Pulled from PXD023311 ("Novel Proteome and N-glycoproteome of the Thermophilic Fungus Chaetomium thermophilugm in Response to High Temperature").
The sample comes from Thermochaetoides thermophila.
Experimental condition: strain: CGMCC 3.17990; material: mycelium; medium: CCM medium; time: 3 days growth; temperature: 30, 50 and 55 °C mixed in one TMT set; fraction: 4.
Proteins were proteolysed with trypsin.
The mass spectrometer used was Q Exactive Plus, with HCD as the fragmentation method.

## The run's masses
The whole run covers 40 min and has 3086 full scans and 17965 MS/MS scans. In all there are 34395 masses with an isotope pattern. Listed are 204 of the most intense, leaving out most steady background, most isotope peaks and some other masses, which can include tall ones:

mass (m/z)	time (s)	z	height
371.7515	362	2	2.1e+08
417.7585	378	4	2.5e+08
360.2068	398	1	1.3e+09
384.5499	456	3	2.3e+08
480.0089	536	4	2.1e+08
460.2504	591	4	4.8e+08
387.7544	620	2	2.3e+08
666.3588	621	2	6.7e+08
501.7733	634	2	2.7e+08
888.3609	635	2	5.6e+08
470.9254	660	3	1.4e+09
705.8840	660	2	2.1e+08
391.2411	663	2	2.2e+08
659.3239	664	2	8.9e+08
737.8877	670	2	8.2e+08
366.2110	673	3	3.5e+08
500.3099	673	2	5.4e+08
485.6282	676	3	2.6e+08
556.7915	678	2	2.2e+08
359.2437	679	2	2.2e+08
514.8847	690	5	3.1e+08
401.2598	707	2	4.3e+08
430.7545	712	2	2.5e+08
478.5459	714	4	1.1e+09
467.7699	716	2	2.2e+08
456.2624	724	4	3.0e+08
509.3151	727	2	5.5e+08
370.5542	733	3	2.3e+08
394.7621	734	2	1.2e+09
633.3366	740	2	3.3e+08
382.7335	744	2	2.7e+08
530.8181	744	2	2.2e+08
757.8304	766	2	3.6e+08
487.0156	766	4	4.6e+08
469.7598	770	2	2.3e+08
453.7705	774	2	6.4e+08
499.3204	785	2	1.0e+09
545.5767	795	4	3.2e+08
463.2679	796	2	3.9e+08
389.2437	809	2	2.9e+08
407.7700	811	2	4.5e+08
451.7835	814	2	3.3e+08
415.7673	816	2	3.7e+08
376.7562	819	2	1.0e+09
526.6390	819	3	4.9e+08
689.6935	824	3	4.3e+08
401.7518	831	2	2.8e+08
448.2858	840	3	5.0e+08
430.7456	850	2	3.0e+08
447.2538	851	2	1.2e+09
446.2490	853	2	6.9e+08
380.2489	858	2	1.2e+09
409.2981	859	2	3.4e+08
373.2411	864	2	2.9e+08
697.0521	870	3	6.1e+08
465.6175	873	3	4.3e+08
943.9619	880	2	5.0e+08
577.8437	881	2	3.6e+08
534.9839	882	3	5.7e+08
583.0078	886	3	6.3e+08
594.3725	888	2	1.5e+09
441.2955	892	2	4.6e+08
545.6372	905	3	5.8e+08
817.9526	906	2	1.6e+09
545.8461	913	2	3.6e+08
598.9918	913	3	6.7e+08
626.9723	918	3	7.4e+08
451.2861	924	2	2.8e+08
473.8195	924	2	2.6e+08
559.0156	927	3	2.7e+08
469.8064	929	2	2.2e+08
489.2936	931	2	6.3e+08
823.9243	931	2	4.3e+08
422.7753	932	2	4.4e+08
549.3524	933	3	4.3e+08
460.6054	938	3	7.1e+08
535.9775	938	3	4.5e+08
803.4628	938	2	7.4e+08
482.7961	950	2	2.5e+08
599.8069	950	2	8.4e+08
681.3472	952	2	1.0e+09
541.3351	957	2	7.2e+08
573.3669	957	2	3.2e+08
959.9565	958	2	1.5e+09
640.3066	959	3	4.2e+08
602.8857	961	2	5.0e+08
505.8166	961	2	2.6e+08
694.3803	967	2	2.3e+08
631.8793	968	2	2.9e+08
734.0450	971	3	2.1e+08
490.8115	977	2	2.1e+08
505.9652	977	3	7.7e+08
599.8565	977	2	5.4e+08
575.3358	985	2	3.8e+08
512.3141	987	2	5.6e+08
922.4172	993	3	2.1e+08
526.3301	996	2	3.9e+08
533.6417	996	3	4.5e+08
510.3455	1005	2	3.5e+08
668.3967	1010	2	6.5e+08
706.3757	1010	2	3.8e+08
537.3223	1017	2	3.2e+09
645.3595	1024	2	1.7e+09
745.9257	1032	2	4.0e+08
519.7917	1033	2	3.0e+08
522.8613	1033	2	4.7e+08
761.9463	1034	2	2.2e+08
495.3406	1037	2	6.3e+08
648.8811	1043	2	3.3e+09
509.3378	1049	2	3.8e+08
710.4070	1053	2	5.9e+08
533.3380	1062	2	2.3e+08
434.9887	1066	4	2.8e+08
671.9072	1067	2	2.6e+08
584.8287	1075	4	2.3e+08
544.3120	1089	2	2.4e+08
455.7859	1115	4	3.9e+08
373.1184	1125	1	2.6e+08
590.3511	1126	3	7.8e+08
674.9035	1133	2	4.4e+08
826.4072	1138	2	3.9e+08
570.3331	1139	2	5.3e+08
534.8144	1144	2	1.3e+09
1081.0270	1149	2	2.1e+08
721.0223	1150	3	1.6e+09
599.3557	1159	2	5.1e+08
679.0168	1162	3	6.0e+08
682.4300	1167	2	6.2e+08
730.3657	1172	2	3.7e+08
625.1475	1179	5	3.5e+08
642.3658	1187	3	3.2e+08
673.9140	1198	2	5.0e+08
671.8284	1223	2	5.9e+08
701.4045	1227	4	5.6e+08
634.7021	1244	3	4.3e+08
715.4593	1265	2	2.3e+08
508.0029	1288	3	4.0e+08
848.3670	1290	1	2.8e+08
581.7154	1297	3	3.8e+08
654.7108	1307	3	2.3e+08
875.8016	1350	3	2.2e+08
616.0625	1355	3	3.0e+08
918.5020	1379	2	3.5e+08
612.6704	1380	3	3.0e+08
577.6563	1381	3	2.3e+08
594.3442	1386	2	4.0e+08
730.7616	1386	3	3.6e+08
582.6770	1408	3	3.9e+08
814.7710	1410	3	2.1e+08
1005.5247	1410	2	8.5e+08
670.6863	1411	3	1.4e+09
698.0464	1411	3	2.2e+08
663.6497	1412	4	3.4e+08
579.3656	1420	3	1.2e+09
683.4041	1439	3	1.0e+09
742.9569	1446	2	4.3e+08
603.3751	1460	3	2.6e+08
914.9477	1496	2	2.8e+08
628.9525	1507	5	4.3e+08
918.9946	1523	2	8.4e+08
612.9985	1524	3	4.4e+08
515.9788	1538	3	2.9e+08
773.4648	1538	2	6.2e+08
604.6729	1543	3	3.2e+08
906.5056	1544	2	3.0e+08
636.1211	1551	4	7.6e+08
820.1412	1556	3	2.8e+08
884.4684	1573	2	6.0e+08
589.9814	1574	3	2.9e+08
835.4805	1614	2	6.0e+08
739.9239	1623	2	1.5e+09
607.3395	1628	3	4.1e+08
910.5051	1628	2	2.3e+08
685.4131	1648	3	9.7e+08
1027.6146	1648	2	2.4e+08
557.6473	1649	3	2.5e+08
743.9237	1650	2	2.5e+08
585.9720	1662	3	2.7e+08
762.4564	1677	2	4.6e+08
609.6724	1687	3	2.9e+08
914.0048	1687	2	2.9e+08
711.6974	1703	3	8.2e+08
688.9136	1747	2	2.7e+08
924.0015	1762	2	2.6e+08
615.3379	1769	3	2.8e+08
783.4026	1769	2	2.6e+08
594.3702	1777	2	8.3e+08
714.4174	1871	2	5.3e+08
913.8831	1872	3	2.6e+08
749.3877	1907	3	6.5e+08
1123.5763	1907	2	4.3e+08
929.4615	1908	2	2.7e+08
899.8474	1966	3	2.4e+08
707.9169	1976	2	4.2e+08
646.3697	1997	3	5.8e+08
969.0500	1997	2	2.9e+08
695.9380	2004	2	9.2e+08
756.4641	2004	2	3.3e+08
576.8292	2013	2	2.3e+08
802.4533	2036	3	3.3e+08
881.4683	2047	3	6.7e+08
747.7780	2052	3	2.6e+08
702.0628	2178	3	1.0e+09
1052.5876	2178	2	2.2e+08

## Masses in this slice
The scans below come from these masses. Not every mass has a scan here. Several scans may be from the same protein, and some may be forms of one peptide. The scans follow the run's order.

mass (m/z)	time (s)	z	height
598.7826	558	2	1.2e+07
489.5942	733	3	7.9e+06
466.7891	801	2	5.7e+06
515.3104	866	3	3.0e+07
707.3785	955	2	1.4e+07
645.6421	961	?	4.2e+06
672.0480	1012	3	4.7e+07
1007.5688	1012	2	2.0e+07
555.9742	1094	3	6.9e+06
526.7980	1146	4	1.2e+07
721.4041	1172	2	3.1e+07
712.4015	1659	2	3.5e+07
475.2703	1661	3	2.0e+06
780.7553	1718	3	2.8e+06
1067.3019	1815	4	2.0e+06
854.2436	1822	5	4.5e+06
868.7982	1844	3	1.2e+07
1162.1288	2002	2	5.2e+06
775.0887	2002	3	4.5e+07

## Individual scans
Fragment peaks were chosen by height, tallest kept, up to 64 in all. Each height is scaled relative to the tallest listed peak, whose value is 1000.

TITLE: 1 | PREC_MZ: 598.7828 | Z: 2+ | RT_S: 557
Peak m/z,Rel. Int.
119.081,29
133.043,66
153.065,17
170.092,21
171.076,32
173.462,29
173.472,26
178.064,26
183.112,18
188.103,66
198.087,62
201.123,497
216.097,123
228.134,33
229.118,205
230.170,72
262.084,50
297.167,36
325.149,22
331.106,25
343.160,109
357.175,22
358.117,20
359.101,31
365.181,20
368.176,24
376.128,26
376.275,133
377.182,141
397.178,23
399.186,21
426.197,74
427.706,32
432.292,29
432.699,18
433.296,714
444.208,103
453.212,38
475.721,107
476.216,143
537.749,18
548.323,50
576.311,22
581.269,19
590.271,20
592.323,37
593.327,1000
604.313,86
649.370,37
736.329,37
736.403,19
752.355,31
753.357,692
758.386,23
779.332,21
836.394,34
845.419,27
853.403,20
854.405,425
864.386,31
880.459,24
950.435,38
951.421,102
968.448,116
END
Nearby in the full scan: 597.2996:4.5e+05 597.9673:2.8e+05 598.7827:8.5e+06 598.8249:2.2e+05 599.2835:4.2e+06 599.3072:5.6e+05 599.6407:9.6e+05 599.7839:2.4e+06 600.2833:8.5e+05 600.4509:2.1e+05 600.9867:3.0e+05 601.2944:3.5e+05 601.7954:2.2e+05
Identified fragments: 376.28 y1 +K[TMT6plex], 433.30 y2 +G, 593.33 y3 +C[Carbamidomethyl], 753.36 y4 +C[Carbamidomethyl], 377.18 y4^2, 854.41 y5 +T, 427.71 y5^2, 968.45 y6 +N, 229.12 b2 +DL, 343.16 b3 +N, 444.21 b4 +T, 736.33 y4-NH3, 836.39 y5-H2O, 950.44 y6-H2O, 951.42 y6-NH3, 475.72 y6-H2O^2, 476.22 y6-NH3^2, 325.15 b3-H2O, 426.20 b4-H2O, 201.12 a2, 590.27 prec-NH3^2, 188.10 int(NT-CO), 198.09 int(NT-H2O), 216.10 int(NT), 228.13 int(LN), 262.08 int(TC[Carbamidomethyl]), 358.12 int(NTC[Carbamidomethyl]-H2O), 376.13 int(NTC[Carbamidomethyl]), 133.04 imm(C(cam)), 230.17 intact tag
Peptide matches:
* DLNTC[Carbamidomethyl]C[Carbamidomethyl]GK[TMT6plex]: confident

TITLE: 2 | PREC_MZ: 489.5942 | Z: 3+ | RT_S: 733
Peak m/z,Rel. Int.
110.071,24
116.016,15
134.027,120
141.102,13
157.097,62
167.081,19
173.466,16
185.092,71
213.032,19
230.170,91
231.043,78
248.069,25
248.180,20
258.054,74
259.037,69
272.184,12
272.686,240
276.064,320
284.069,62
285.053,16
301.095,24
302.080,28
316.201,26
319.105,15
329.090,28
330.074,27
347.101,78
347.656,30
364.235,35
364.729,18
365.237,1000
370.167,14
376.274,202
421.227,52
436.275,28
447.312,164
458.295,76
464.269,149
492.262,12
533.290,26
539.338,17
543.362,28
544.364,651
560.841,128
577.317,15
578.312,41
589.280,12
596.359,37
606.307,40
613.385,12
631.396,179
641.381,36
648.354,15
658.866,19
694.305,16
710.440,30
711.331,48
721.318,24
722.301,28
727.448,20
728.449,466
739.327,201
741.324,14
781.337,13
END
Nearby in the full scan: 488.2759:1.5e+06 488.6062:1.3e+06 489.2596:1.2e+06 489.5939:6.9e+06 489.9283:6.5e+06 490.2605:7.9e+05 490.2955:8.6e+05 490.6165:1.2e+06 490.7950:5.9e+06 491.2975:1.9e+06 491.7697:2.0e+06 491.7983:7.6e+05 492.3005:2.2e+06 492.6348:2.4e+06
Identified fragments: 376.27 y1 +K[TMT6plex], 447.31 y2 +A, 544.36 y3 +P, 272.69 y3^2, 631.40 y4 +S, 316.20 y4^2, 728.45 y5 +P, 364.73 y5^2, 739.33 b4, 613.39 y4-H2O, 710.44 y5-H2O, 721.32 b4-H2O, 722.30 b4-NH3, 711.33 a4, 157.10 int(PS-CO), 167.08 int(PS-H2O), 185.09 int(PS), 230.17 intact tag
Peptide matches:
* [TMT6plex]-C[Carbamidomethyl]N[Deamidated]AYPSPAK[TMT6plex]: probable

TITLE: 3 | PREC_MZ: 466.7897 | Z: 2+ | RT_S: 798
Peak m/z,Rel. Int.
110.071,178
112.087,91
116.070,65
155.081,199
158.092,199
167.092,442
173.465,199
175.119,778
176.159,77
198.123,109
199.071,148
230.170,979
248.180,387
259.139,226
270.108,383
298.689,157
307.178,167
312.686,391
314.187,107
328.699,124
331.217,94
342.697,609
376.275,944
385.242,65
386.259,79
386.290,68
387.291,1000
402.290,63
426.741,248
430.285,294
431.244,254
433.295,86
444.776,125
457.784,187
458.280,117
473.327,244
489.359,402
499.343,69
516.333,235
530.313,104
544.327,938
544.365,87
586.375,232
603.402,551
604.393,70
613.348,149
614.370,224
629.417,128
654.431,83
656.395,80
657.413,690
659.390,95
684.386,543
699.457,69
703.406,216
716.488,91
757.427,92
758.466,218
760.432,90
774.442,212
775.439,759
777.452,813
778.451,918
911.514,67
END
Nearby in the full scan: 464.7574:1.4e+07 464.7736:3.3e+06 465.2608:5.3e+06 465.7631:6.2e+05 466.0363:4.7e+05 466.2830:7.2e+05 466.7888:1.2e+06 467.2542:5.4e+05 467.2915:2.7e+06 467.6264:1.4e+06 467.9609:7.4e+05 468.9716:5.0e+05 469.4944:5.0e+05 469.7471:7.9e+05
Identified fragments: 175.12 y1 +R, 431.24 b3 +[TMT6plex]-GGS, 544.33 b4 +L, 657.41 b5 +L, 758.47 b6 +T, 158.09 y1-NH3, 259.14 y2-NH3, 516.33 a4, 629.42 a5, 457.78 prec-H2O^2, 458.28 prec-NH3^2, 112.09 imm(R-NH3), 230.17 intact tag
Peptide matches:
* [TMT6plex]-GGSLLTR: possible

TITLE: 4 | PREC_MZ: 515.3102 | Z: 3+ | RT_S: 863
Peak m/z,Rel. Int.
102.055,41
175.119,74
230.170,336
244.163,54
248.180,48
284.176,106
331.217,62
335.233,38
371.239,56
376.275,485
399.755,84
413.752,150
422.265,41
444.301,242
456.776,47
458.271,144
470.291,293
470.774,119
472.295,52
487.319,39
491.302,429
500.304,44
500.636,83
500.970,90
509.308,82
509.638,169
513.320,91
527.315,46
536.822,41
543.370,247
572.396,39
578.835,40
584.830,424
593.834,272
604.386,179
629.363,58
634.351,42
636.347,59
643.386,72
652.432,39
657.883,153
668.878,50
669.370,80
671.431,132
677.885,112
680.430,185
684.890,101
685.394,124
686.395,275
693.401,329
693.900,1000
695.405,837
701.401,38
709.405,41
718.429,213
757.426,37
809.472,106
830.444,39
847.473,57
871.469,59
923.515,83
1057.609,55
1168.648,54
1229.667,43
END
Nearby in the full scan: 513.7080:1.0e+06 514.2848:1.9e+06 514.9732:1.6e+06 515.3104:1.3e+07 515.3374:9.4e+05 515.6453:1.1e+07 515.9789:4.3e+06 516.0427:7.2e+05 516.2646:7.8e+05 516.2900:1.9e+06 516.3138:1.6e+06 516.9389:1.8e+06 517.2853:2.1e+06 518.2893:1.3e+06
Identified fragments: 376.28 y1 +K[TMT6plex], 491.30 y2 +D, 604.39 y3 +L, 718.43 y4 +N, 847.47 y5 +E, 1057.61 y7 +PL, 331.22 b1 +[TMT6plex]-T, 487.32 b2 +R, 244.16 b2^2, 413.75 b5^2 +PLE, 470.77 b6^2 +N, 527.32 b7^2 +L, 1168.65 b8 +D, 584.83 b8^2, 701.40 y4-NH3, 830.44 y5-NH3, 470.29 b2-NH3, 284.18 b3-NH3^2, 680.43 b4-NH3, 809.47 b5-NH3, 923.52 b6-NH3, 509.31 prec-H2O^3, 509.64 prec-NH3^3, 102.06 imm(E), 230.17 intact tag
Peptide matches:
* [TMT6plex]-TRPLENLDK[TMT6plex]: confident

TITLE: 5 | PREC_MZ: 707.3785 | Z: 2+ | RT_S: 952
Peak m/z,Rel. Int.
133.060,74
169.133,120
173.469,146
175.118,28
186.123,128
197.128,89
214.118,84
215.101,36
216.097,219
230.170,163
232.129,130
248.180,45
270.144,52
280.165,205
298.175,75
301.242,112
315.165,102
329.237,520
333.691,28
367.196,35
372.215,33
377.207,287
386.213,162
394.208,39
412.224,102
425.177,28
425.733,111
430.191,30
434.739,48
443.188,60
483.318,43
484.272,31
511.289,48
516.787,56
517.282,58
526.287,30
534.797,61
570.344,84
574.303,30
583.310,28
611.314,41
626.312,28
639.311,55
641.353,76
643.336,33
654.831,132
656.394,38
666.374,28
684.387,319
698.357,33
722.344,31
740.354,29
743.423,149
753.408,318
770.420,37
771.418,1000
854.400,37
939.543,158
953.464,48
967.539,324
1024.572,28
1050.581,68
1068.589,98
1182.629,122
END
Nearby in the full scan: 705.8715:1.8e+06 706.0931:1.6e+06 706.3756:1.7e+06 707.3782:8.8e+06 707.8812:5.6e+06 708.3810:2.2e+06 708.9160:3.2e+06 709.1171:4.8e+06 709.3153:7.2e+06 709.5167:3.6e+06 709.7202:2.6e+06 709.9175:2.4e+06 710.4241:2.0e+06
Identified fragments: 133.06 y1 +N, 232.13 y2 +V, 643.34 y6, 329.24 b1 +[TMT6plex]-V, 570.34 b4 +PGS, 684.39 b5 +N, 771.42 b6 +S, 967.54 b8 +PV, 1068.59 b9 +T, 1182.63 b10 +N, 214.12 y2-H2O, 215.10 y2-NH3, 430.19 y4-NH3, 626.31 y6-NH3, 666.37 b5-H2O, 753.41 b6-H2O, 1050.58 b9-H2O, 301.24 a1, 656.39 a5, 743.42 a6, 939.54 a8, 169.13 int(PV-CO), 197.13 int(PV), 216.10 int(TN), 280.17 int(PVT-H2O), 298.18 int(PVT), 315.17 int(VTN), 443.19 int(PGSNS), 511.29 int(PVTNV), 230.17 intact tag
Peptide matches:
* [TMT6plex]-VPGSNSPVTNVN: confident

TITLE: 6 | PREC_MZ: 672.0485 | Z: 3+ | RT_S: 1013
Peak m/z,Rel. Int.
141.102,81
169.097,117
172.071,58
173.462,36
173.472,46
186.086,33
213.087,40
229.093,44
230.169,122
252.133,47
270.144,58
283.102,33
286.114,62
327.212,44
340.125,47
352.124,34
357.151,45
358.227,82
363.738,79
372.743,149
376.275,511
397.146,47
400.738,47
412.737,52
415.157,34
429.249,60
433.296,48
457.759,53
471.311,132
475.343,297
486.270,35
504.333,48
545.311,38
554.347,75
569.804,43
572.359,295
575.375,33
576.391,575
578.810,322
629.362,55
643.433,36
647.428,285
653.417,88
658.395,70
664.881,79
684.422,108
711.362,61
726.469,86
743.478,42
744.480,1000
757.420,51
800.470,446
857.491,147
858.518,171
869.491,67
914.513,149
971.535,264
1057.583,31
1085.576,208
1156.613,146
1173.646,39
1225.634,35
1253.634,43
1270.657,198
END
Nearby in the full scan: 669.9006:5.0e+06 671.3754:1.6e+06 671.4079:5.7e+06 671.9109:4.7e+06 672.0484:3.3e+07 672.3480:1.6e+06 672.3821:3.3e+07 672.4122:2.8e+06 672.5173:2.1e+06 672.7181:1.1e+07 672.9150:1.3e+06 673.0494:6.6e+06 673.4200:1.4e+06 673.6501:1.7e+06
Identified fragments: 376.28 y1 +K[TMT6plex], 475.34 y2 +V, 576.39 y3 +T, 647.43 y4 +A, 744.48 y5 +P, 372.74 y5^2, 858.52 y6 +N, 358.23 b1 +[TMT6plex]-Q, 471.31 b2 +L, 572.36 b3 +T, 800.47 b5 +VE, 857.49 b6 +G, 914.51 b7 +G, 971.54 b8 +G, 1085.58 b9 +N, 1156.61 b10 +A, 1270.66 b11 +N, 726.47 y5-H2O, 363.74 y5-H2O^2, 554.35 b3-H2O, 653.42 b4-H2O, 1253.63 b11-NH3, 1057.58 a9, 141.10 int(PA-CO), 169.10 int(PA), 172.07 int(GN), 186.09 int(NA), 229.09 int(GGN), 252.13 int(PAT-H2O), 270.14 int(PAT), 286.11 int(GGGN), 357.15 int(GNAN), 230.17 intact tag
Peptide matches:
* [TMT6plex]-QLTVEGGGNANPATVK[TMT6plex]: confident

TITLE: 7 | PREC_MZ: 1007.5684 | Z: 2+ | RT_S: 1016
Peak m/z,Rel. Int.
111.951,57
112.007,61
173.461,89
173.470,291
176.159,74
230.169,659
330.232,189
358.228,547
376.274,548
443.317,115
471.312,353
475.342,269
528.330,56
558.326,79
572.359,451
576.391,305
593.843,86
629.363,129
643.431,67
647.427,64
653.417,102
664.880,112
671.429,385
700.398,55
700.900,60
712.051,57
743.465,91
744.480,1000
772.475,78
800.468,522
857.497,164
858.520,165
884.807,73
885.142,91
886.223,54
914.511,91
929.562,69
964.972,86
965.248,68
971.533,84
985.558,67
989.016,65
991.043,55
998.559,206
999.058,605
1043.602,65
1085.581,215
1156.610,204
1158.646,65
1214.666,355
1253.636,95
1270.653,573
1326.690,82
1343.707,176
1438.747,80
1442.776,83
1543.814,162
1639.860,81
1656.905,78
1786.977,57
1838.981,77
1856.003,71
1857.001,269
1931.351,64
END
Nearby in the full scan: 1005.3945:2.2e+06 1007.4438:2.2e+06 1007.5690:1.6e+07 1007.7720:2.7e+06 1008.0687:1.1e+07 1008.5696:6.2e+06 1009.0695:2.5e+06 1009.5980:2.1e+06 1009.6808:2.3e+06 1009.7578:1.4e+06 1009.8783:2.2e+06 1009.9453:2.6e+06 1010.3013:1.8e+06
The same neutral mass as scan 6, at another charge and at about the same time. Shared peaks include scan 6's b10, b11, y1, y2, y3, y4, y5 and y6.
Identified fragments: 376.27 y1 +K[TMT6plex], 475.34 y2 +V, 576.39 y3 +T, 647.43 y4 +A, 744.48 y5 +P, 858.52 y6 +N, 929.56 y7 +A, 1043.60 y8 +N, 1214.67 y11 +GGG, 1343.71 y12 +E, 1442.78 y13 +V, 1543.81 y14 +T, 1656.91 y15 +L, 358.23 b1 +[TMT6plex]-Q, 471.31 b2 +L, 572.36 b3 +T, 671.43 b4 +V, 800.47 b5 +E, 857.50 b6 +G, 914.51 b7 +G, 971.53 b8 +G, 1085.58 b9 +N, 1156.61 b10 +A, 1270.65 b11 +N, 1438.75 b13 +PA, 1326.69 y12-NH3, 653.42 b4-H2O, 1253.64 b11-NH3, 330.23 a1, 443.32 a2, 643.43 a4, 772.48 a5, 998.56 prec-H2O^2, 999.06 prec-NH3^2, 230.17 intact tag
Peptide matches:
* [TMT6plex]-QLTVEGGGNANPATVK[TMT6plex]: confident

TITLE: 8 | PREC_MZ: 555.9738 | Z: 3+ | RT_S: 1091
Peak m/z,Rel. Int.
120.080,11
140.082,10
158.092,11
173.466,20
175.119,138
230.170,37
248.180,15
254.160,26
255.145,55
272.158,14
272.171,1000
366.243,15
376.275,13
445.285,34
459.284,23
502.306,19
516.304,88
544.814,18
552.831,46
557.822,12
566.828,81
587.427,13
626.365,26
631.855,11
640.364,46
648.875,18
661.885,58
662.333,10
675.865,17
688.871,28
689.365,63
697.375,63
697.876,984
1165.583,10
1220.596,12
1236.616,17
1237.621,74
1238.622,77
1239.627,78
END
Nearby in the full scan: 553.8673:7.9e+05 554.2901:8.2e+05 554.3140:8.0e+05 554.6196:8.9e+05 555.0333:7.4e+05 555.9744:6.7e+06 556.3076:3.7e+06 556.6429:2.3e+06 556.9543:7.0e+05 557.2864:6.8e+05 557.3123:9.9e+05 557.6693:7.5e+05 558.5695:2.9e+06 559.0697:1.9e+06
Identified fragments: 175.12 y1 +R, 272.17 y2 +P, 587.43 b1 +[TMT6plex]-K[TMT6plex], 366.24 b3^2 +SG, 459.28 b4^2 +W, 516.30 b5^2 +N, 566.83 b6^2 +T, 640.36 b7^2 +F, 697.88 b8^2 +D, 158.09 y1-NH3, 254.16 y2-H2O, 255.15 y2-NH3, 557.82 b6-H2O^2, 631.86 b7-NH3^2, 688.87 b8-H2O^2, 689.37 b8-NH3^2, 120.08 imm(F), 230.17 intact tag
Peptide matches:
* [TMT6plex]-K[TMT6plex]SGWNTFDPR: confident

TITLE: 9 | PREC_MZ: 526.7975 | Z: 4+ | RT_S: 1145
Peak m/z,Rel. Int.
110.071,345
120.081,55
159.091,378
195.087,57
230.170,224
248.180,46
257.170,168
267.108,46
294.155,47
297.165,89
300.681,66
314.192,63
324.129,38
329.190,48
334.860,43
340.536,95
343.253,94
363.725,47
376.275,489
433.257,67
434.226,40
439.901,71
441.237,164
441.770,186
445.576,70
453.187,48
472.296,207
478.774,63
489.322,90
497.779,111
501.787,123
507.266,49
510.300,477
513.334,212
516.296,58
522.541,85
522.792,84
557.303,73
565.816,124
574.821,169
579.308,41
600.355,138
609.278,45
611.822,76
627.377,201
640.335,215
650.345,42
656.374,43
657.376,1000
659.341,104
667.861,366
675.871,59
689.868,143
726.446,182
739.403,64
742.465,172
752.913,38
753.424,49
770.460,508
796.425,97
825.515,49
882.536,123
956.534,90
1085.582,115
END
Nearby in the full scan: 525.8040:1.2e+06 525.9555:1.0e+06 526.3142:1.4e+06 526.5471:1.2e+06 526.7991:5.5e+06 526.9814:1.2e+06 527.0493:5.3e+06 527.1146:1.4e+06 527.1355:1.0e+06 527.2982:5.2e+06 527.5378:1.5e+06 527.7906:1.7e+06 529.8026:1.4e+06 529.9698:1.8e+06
Identified fragments: 376.28 y1 +K[TMT6plex], 513.33 y2 +H, 257.17 y2^2, 627.38 y3 +N, 314.19 y3^2, 726.45 y4 +V, 363.73 y4^2, 825.52 y5 +V, 882.54 y6 +G, 441.77 y6^2, 510.30 y7^2 +H, 340.54 y7^3, 574.82 y8^2 +E, 667.86 y9^2 +W, 445.58 y9^3, 752.91 y11^2 +GI, 441.24 y13^4 +EQ, 343.25 b1 +[TMT6plex]-I, 472.30 b2 +E, 600.36 b3 +Q, 657.38 b4 +G, 770.46 b5 +I, 956.53 b6 +W, 1085.58 b7 +E, 611.82 b8^2 +H, 640.34 b9^2 +G, 689.87 b10^2 +V, 739.40 b11^2 +V, 796.43 b12^2 +N, 433.26 y6-NH3^2, 501.79 y7-NH3^2, 565.82 y8-H2O^2, 659.34 y9-NH3^2, 742.47 a5, 522.54 prec-NH3^4, 195.09 int(HG), 267.11 int(EH), 294.16 int(HGV), 324.13 int(EHG), 453.19 int(WEH), 110.07 imm(H), 159.09 imm(W), 230.17 intact tag, 522.79 prec-NH3^4 M+1
Peptide matches:
* [TMT6plex]-IEQGIWEHGVVNHK[TMT6plex]: confident

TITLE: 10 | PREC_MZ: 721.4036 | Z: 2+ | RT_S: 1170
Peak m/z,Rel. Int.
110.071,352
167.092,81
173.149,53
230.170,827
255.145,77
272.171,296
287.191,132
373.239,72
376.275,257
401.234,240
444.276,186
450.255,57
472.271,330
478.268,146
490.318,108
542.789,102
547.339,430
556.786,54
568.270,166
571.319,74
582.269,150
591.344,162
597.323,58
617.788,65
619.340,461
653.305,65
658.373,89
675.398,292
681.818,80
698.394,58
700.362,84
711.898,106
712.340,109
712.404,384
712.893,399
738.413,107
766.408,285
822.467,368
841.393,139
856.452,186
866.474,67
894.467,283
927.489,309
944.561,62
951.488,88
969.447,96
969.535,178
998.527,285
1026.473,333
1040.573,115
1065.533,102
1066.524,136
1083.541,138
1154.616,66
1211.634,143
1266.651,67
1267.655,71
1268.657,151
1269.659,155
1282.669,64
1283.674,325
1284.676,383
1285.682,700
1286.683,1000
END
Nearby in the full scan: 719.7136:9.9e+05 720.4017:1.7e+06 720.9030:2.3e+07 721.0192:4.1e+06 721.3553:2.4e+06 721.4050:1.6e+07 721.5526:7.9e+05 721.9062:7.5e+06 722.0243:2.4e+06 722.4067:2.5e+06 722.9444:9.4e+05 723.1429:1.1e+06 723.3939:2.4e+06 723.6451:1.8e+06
Identified fragments: 376.28 y1 +K[TMT6plex], 490.32 y2 +N, 547.34 y3 +G, 675.40 y4 +Q, 822.47 y5 +F, 969.54 y6 +F, 1040.57 y7 +A, 1154.62 y8 +N, 287.19 b1 +[TMT6plex]-G, 401.23 b2 +N, 472.27 b3 +A, 619.34 b4 +F, 766.41 b5 +F, 894.47 b6 +Q, 951.49 b7 +G, 1065.53 b8 +N, 658.37 y4-NH3, 373.24 a2, 444.28 a3, 591.34 a4, 738.41 a5, 866.47 a6, 711.90 prec-H2O^2, 230.17 intact tag, 712.40 prec-H2O^2 M+1
Peptide matches:
* [TMT6plex]-GNAFFQGNK[TMT6plex] via the M+1 peak: probable

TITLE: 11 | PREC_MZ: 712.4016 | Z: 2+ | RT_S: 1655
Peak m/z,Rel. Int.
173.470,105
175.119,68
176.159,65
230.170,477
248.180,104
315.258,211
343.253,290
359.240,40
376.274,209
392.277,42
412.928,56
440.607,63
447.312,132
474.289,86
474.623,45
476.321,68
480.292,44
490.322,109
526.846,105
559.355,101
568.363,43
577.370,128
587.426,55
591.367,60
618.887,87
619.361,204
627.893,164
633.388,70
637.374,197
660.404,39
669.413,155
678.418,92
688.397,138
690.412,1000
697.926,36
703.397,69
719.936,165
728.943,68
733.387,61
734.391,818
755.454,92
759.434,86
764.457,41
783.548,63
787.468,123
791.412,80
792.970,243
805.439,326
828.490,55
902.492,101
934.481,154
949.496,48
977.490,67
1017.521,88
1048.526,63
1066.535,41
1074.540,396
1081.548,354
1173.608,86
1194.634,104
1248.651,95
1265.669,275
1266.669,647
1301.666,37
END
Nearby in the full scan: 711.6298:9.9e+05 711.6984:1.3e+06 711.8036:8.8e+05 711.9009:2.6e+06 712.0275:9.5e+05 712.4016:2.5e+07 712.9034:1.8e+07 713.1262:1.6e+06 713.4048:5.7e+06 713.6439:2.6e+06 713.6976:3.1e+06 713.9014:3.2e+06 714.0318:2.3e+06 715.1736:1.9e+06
Identified fragments: 376.27 y1 +K[TMT6plex], 447.31 y2 +A, 633.39 y3 +W, 690.41 y4 +G, 805.44 y5 +D, 934.48 y6 +E, 1081.55 y7 +F, 343.25 b1 +[TMT6plex]-I, 490.32 b2 +F, 619.36 b3 +E, 734.39 b4 +D, 791.41 b5 +G, 977.49 b6 +W, 1048.53 b7 +A, 315.26 a1, 591.37 a3, 949.50 a6, 703.40 prec-H2O^2, 230.17 intact tag
Peptide matches:
* [TMT6plex]-IFEDGWAK[TMT6plex]: confident

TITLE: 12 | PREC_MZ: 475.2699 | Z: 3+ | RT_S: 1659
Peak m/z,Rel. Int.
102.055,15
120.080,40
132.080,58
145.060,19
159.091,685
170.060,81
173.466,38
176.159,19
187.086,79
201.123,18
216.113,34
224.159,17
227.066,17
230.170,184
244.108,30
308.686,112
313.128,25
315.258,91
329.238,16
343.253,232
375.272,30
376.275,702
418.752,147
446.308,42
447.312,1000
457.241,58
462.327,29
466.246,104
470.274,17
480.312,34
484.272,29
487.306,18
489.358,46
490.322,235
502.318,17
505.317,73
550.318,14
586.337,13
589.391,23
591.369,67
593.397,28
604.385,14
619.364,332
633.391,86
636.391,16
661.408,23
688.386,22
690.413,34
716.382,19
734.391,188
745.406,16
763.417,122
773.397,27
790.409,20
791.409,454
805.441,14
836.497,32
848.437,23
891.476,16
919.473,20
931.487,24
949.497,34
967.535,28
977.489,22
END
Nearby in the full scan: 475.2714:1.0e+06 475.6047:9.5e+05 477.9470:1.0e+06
The same neutral mass as scan 11, at another charge and at about the same time. Shared peaks include that scan's b4, b5, b6, y1, y2, y3, y4 and y5.
Identified fragments: 376.28 y1 +K[TMT6plex], 447.31 y2 +A, 224.16 y2^2, 633.39 y3 +W, 690.41 y4 +G, 805.44 y5 +D, 343.25 b1 +[TMT6plex]-I, 490.32 b2 +F, 619.36 b3 +E, 734.39 b4 +D, 791.41 b5 +G, 977.49 b6 +W, 308.69 y3-NH3^2, 716.38 b4-H2O, 773.40 b5-H2O, 315.26 a1, 462.33 a2, 591.37 a3, 763.42 a5, 949.50 a6, 216.11 int(GW-CO), 244.11 int(GW), 102.06 imm(E), 120.08 imm(F), 159.09 imm(W), 230.17 intact tag
Peptide matches:
* [TMT6plex]-IFEDGWAK[TMT6plex]: confident

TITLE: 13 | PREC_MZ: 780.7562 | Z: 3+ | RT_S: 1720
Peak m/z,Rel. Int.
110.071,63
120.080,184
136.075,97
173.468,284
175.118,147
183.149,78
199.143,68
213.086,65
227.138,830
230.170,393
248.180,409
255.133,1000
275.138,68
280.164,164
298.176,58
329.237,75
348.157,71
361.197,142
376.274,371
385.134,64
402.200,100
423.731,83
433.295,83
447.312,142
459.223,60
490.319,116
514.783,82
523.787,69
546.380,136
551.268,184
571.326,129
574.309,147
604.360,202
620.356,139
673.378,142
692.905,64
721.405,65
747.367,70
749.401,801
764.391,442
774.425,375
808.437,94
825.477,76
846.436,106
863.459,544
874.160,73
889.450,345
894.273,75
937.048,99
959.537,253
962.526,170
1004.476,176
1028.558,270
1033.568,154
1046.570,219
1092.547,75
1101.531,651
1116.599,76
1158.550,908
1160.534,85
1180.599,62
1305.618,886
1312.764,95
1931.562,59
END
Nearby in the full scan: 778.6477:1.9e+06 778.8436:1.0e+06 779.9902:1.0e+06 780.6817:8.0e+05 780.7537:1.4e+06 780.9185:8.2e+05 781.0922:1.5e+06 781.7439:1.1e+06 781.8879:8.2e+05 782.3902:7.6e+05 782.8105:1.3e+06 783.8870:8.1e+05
Identified fragments: 376.27 y1 +K[TMT6plex], 490.32 y2 +N, 604.36 y3 +N, 764.39 y4 +C[Carbamidomethyl], 863.46 y5 +V, 962.53 y6 +V, 1033.57 y7 +A, 1180.60 y8 +M[Oxidation], 620.36 b4, 749.40 b5 +E, 959.54 b7 +PL, 1046.57 b8 +S, 747.37 y4-NH3, 846.44 y5-NH3, 1116.60 y8-CH4SO, 1028.56 b8-H2O, 721.41 a5, 280.16 int(PLS-H2O), 298.18 int(PLS), 348.16 int(SIM[Oxidation]), 136.08 imm(Y), 230.17 intact tag
Peptide matches:
* [TMT6plex]-AYGVEPLSIM[Oxidation]AVVC[Carbamidomethyl]NNK[TMT6plex] via the M+1 peak: confident

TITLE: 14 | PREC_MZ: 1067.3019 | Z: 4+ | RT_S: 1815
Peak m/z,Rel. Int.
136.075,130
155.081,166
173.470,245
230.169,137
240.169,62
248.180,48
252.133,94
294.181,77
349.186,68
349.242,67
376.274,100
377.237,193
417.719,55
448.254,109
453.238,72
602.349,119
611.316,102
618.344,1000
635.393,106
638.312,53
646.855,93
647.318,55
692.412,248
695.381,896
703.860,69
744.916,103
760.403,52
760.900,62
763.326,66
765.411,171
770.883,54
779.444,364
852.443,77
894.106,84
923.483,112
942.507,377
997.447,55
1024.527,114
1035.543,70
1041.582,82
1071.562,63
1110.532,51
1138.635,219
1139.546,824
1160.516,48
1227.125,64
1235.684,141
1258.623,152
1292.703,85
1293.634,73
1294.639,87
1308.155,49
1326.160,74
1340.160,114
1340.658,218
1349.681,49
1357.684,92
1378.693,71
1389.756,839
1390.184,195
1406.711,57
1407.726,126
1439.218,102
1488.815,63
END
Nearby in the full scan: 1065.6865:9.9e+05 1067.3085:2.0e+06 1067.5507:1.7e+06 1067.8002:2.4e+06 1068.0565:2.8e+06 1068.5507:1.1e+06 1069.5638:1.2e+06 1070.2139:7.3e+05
Identified fragments: 376.27 y1 +K[TMT6plex], 635.39 y4 +GTT, 692.41 y5 +G, 779.44 y6 +S, 942.51 y7 +Y, 1041.58 y8 +V, 1138.64 y9 +P, 1235.68 y10 +P, 618.34 y10^2, 1292.70 y11 +G, 646.86 y11^2, 1389.76 y12 +P, 695.38 y12^2, 1488.82 y13 +V, 744.92 y13^2, 377.24 b1 +[TMT6plex]-F, 602.35 b4 +PGA, 765.41 b5 +Y, 852.44 b6 +S, 923.48 b7 +A, 1024.53 b8 +T, 1139.55 b9 +D, 1293.63 b11 +PG, 1406.71 b12 +I, 1035.54 b18^2, 1258.62 b22^2, 1340.16 b23^2 +Y, 1439.22 b25^2 +VV, 349.24 a1, 155.08 int(PG), 252.13 int(PGP), 294.18 int(PPV), 349.19 int(PGPP), 448.25 int(PGPPV), 611.32 int(PGPPVY), 136.08 imm(Y), 230.17 intact tag, 1294.64 b11 M+1, 1340.66 b23^2 M+1
Peptide matches:
* [TMT6plex]-FPGAYSATDPGILVNIHSAM[Oxidation]NNYVVPGPPVYSGGTTK[TMT6plex]: confident

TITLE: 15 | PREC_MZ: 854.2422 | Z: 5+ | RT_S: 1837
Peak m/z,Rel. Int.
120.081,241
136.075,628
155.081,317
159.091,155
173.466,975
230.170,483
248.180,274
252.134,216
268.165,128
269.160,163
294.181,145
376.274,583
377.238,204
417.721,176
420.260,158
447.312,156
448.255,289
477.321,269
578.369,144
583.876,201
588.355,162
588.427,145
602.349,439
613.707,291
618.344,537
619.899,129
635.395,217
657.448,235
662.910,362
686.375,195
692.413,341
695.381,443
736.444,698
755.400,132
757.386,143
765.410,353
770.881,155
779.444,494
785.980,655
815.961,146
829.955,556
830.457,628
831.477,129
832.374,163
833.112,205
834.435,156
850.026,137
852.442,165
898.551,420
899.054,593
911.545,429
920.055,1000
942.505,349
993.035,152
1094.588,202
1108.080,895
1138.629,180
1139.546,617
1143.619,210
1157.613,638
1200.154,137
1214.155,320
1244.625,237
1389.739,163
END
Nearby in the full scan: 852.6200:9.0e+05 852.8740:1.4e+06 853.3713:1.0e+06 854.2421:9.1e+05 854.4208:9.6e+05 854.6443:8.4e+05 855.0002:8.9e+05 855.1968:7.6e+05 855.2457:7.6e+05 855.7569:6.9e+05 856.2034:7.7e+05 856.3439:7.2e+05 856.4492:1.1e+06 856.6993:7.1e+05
Identified fragments: 376.27 y1 +K[TMT6plex], 477.32 y2 +T, 578.37 y3 +T, 635.40 y4 +G, 692.41 y5 +G, 779.44 y6 +S, 942.51 y7 +Y, 1138.63 y9 +PV, 618.34 y10^2 +P, 695.38 y12^2 +PG, 377.24 b1 +[TMT6plex]-F, 602.35 b4 +PGA, 765.41 b5 +Y, 852.44 b6 +S, 1139.55 b9 +ATD, 686.38 y12-H2O^2, 834.44 b6-H2O, 252.13 int(PGP), 268.17 int(PGI), 294.18 int(PPV), 448.26 int(PGPPV), 120.08 imm(F), 136.08 imm(Y), 230.17 intact tag
Peptide matches:
* [TMT6plex]-FPGAYSATDPGILVNIHSAM[Oxidation]NNYVVPGPPVYSGGTTK[TMT6plex] via the M+1 peak: possible
* [TMT6plex]-FPGAYSATDPGILVNIHSAM[Oxidation]N[Deamidated]NYVVPGPPVYSGGTTK[TMT6plex]: unlikely
* [TMT6plex]-FPGAYSATDPGILVN[Deamidated]IHSAM[Oxidation]NNYVVPGPPVYSGGTTK[TMT6plex]: unlikely
* [TMT6plex]-FPGAYSATDPGILVNIHSAM[Oxidation]NN[Deamidated]YVVPGPPVYSGGTTK[TMT6plex]: unlikely
A deamidated peptide is hard to tell from a heavier isotope of the unmodified one.

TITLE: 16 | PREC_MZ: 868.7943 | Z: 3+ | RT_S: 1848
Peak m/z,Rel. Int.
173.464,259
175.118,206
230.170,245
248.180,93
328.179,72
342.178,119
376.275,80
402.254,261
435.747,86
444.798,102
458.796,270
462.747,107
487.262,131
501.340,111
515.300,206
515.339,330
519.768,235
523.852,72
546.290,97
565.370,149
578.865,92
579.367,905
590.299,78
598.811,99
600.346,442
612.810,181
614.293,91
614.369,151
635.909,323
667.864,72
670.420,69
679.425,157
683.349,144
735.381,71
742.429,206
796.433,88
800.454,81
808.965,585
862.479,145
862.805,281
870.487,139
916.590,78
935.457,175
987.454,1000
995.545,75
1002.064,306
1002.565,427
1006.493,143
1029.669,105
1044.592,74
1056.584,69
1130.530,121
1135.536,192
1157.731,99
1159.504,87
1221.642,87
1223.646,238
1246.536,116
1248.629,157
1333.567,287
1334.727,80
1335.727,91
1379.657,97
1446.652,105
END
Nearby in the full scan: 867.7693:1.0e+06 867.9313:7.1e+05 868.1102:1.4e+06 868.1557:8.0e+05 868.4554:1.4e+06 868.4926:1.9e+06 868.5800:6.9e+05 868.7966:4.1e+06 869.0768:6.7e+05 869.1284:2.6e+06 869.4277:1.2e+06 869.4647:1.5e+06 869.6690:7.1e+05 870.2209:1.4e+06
Identified fragments: 175.12 y1 +R, 614.29 y4 +EFY, 987.45 y7 +PFE, 1159.50 y9 +GD, 1246.54 y10 +S, 1333.57 y11 +S, 1446.65 y12 +I, 402.25 b3^2 +[TMT6plex]-SK[TMT6plex]E, 916.59 b4 +I, 458.80 b4^2, 1029.67 b5 +L, 515.34 b5^2, 1157.73 b6 +Q, 579.37 b6^2, 635.91 b7^2 +I, 679.43 b8^2 +S, 808.97 b11^2 +SGD, 995.55 b14^2 +PFE, 670.42 b8-H2O^2, 800.45 b11-NH3^2, 230.17 intact tag
Peptide matches:
* [TMT6plex]-SK[TMT6plex]EILQISSGDPFEEFYR via the M+1 peak: confident

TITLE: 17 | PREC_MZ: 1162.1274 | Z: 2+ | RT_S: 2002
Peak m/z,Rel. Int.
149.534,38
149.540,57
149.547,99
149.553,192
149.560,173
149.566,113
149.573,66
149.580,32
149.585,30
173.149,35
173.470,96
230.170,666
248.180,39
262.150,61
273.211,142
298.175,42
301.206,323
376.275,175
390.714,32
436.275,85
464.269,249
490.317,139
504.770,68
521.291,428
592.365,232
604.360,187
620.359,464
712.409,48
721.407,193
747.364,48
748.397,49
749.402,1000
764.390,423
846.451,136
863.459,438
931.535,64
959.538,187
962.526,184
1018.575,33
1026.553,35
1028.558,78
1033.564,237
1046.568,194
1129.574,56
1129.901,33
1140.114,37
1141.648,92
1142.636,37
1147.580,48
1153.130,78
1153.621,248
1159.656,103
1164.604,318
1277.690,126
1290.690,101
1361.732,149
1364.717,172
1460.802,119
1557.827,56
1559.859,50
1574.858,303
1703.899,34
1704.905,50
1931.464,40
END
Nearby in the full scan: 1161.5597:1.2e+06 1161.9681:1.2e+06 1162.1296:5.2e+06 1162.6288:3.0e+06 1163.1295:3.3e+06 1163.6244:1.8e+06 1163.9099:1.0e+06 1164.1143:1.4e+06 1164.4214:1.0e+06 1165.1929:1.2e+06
Identified fragments: 376.28 y1 +K[TMT6plex], 490.32 y2 +N, 604.36 y3 +N, 764.39 y4 +C[Carbamidomethyl], 863.46 y5 +V, 962.53 y6 +V, 1033.56 y7 +A, 1164.60 y8 +M, 1277.69 y9 +I, 1364.72 y10 +S, 1574.86 y12 +PL, 1703.90 y13 +E, 301.21 b1 +[TMT6plex]-A, 464.27 b2 +Y, 521.29 b3 +G, 620.36 b4 +V, 749.40 b5 +E, 846.45 b6 +P, 959.54 b7 +L, 1046.57 b8 +S, 1159.66 b9 +I, 1290.69 b10 +M, 1361.73 b11 +A, 1460.80 b12 +V, 1559.86 b13 +V, 747.36 y4-NH3, 1147.58 y8-NH3, 1557.83 y12-NH3, 1028.56 b8-H2O, 1141.65 b9-H2O, 273.21 a1, 436.28 a2, 592.37 a4, 721.41 a5, 1018.58 a8, 1153.13 prec-H2O^2, 1153.62 prec-NH3^2, 298.18 int(PLS), 230.17 intact tag, 1704.91 y13 M+1
Peptide matches:
* [TMT6plex]-AYGVEPLSIMAVVC[Carbamidomethyl]NNK[TMT6plex]: confident

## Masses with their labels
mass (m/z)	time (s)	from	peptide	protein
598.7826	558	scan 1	DLNTC[Carbamidomethyl]C[Carbamidomethyl]GK[TMT6plex]	lytic cellulose monooxygenase (C4-dehydrogenating) (G0S408)
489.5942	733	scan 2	[TMT6plex]-C[Carbamidomethyl]N[Deamidated]AYPSPAK[TMT6plex]	lytic cellulose monooxygenase (C4-dehydrogenating) (G0S408)
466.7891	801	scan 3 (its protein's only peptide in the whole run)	[TMT6plex]-GGSLLTR (uncertain)	Putative chromatin structure-remodeling complex protein (G0S909), if the peptide is right (rests on one peptide)
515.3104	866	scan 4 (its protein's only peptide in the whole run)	[TMT6plex]-TRPLENLDK[TMT6plex]	RNA splicing factor PRP9-like protein (G0S767) (rests on one peptide)
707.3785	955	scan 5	[TMT6plex]-VPGSNSPVTNVN	lytic cellulose monooxygenase (C4-dehydrogenating) (G0S408)
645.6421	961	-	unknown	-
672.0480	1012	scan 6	[TMT6plex]-QLTVEGGGNANPATVK[TMT6plex]	lytic cellulose monooxygenase (C4-dehydrogenating) (G0S408)
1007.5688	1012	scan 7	[TMT6plex]-QLTVEGGGNANPATVK[TMT6plex]	lytic cellulose monooxygenase (C4-dehydrogenating) (G0S408)
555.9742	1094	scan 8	[TMT6plex]-K[TMT6plex]SGWNTFDPR	Endo-chitosanase (G0S7C3)
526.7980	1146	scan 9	[TMT6plex]-IEQGIWEHGVVNHK[TMT6plex]	DUF1237 domain-containing protein (G0S635)
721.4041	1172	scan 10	[TMT6plex]-GNAFFQGNK[TMT6plex] via the M+1 peak	1,3-beta-glucanosyltransferase (G0S6S8)
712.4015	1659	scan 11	[TMT6plex]-IFEDGWAK[TMT6plex]	lytic cellulose monooxygenase (C4-dehydrogenating) (G0S408)
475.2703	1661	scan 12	[TMT6plex]-IFEDGWAK[TMT6plex]	lytic cellulose monooxygenase (C4-dehydrogenating) (G0S408)
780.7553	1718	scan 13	[TMT6plex]-AYGVEPLSIM[Oxidation]AVVC[Carbamidomethyl]NNK[TMT6plex] via the M+1 peak	Endo-chitosanase (G0S7C3)
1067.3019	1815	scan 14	[TMT6plex]-FPGAYSATDPGILVNIHSAM[Oxidation]NNYVVPGPPVYSGGTTK[TMT6plex]	lytic cellulose monooxygenase (C4-dehydrogenating) (G0S408)
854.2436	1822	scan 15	[TMT6plex]-FPGAYSATDPGILVNIHSAM[Oxidation]NNYVVPGPPVYSGGTTK[TMT6plex] via the M+1 peak (uncertain)	lytic cellulose monooxygenase (C4-dehydrogenating) (G0S408)
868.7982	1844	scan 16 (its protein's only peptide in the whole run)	[TMT6plex]-SK[TMT6plex]EILQISSGDPFEEFYR via the M+1 peak	RNA splicing factor PRP9-like protein (G0S767) (rests on one peptide)
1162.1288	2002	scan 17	[TMT6plex]-AYGVEPLSIMAVVC[Carbamidomethyl]NNK[TMT6plex]	Endo-chitosanase (G0S7C3)
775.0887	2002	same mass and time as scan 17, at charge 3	[TMT6plex]-AYGVEPLSIMAVVC[Carbamidomethyl]NNK[TMT6plex]	Endo-chitosanase (G0S7C3)

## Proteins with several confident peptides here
- Scans 1, 2, 5, 6, 7, 11, 12, 14 and 15: 6 peptides of lytic cellulose monooxygenase (C4-dehydrogenating) (CTHT_0022130, G0S408, Chaetomium thermophilum). These scans cover residues 40-51, 57-65, 124-131, 147-154 and 194-246 of its 322 residues.
- Scans 4 and 16: 2 peptides of RNA splicing factor PRP9-like protein (CTHT_0027610, G0S767, Chaetomium thermophilum). These scans cover residues 67-84 and 200-208 of its 498 residues.
- Scans 8, 13 and 17: 2 peptides of Endo-chitosanase (CTHT_0036340, G0S7C3, Chaetomium thermophilum). These scans cover residues 143-169 of its 468 residues.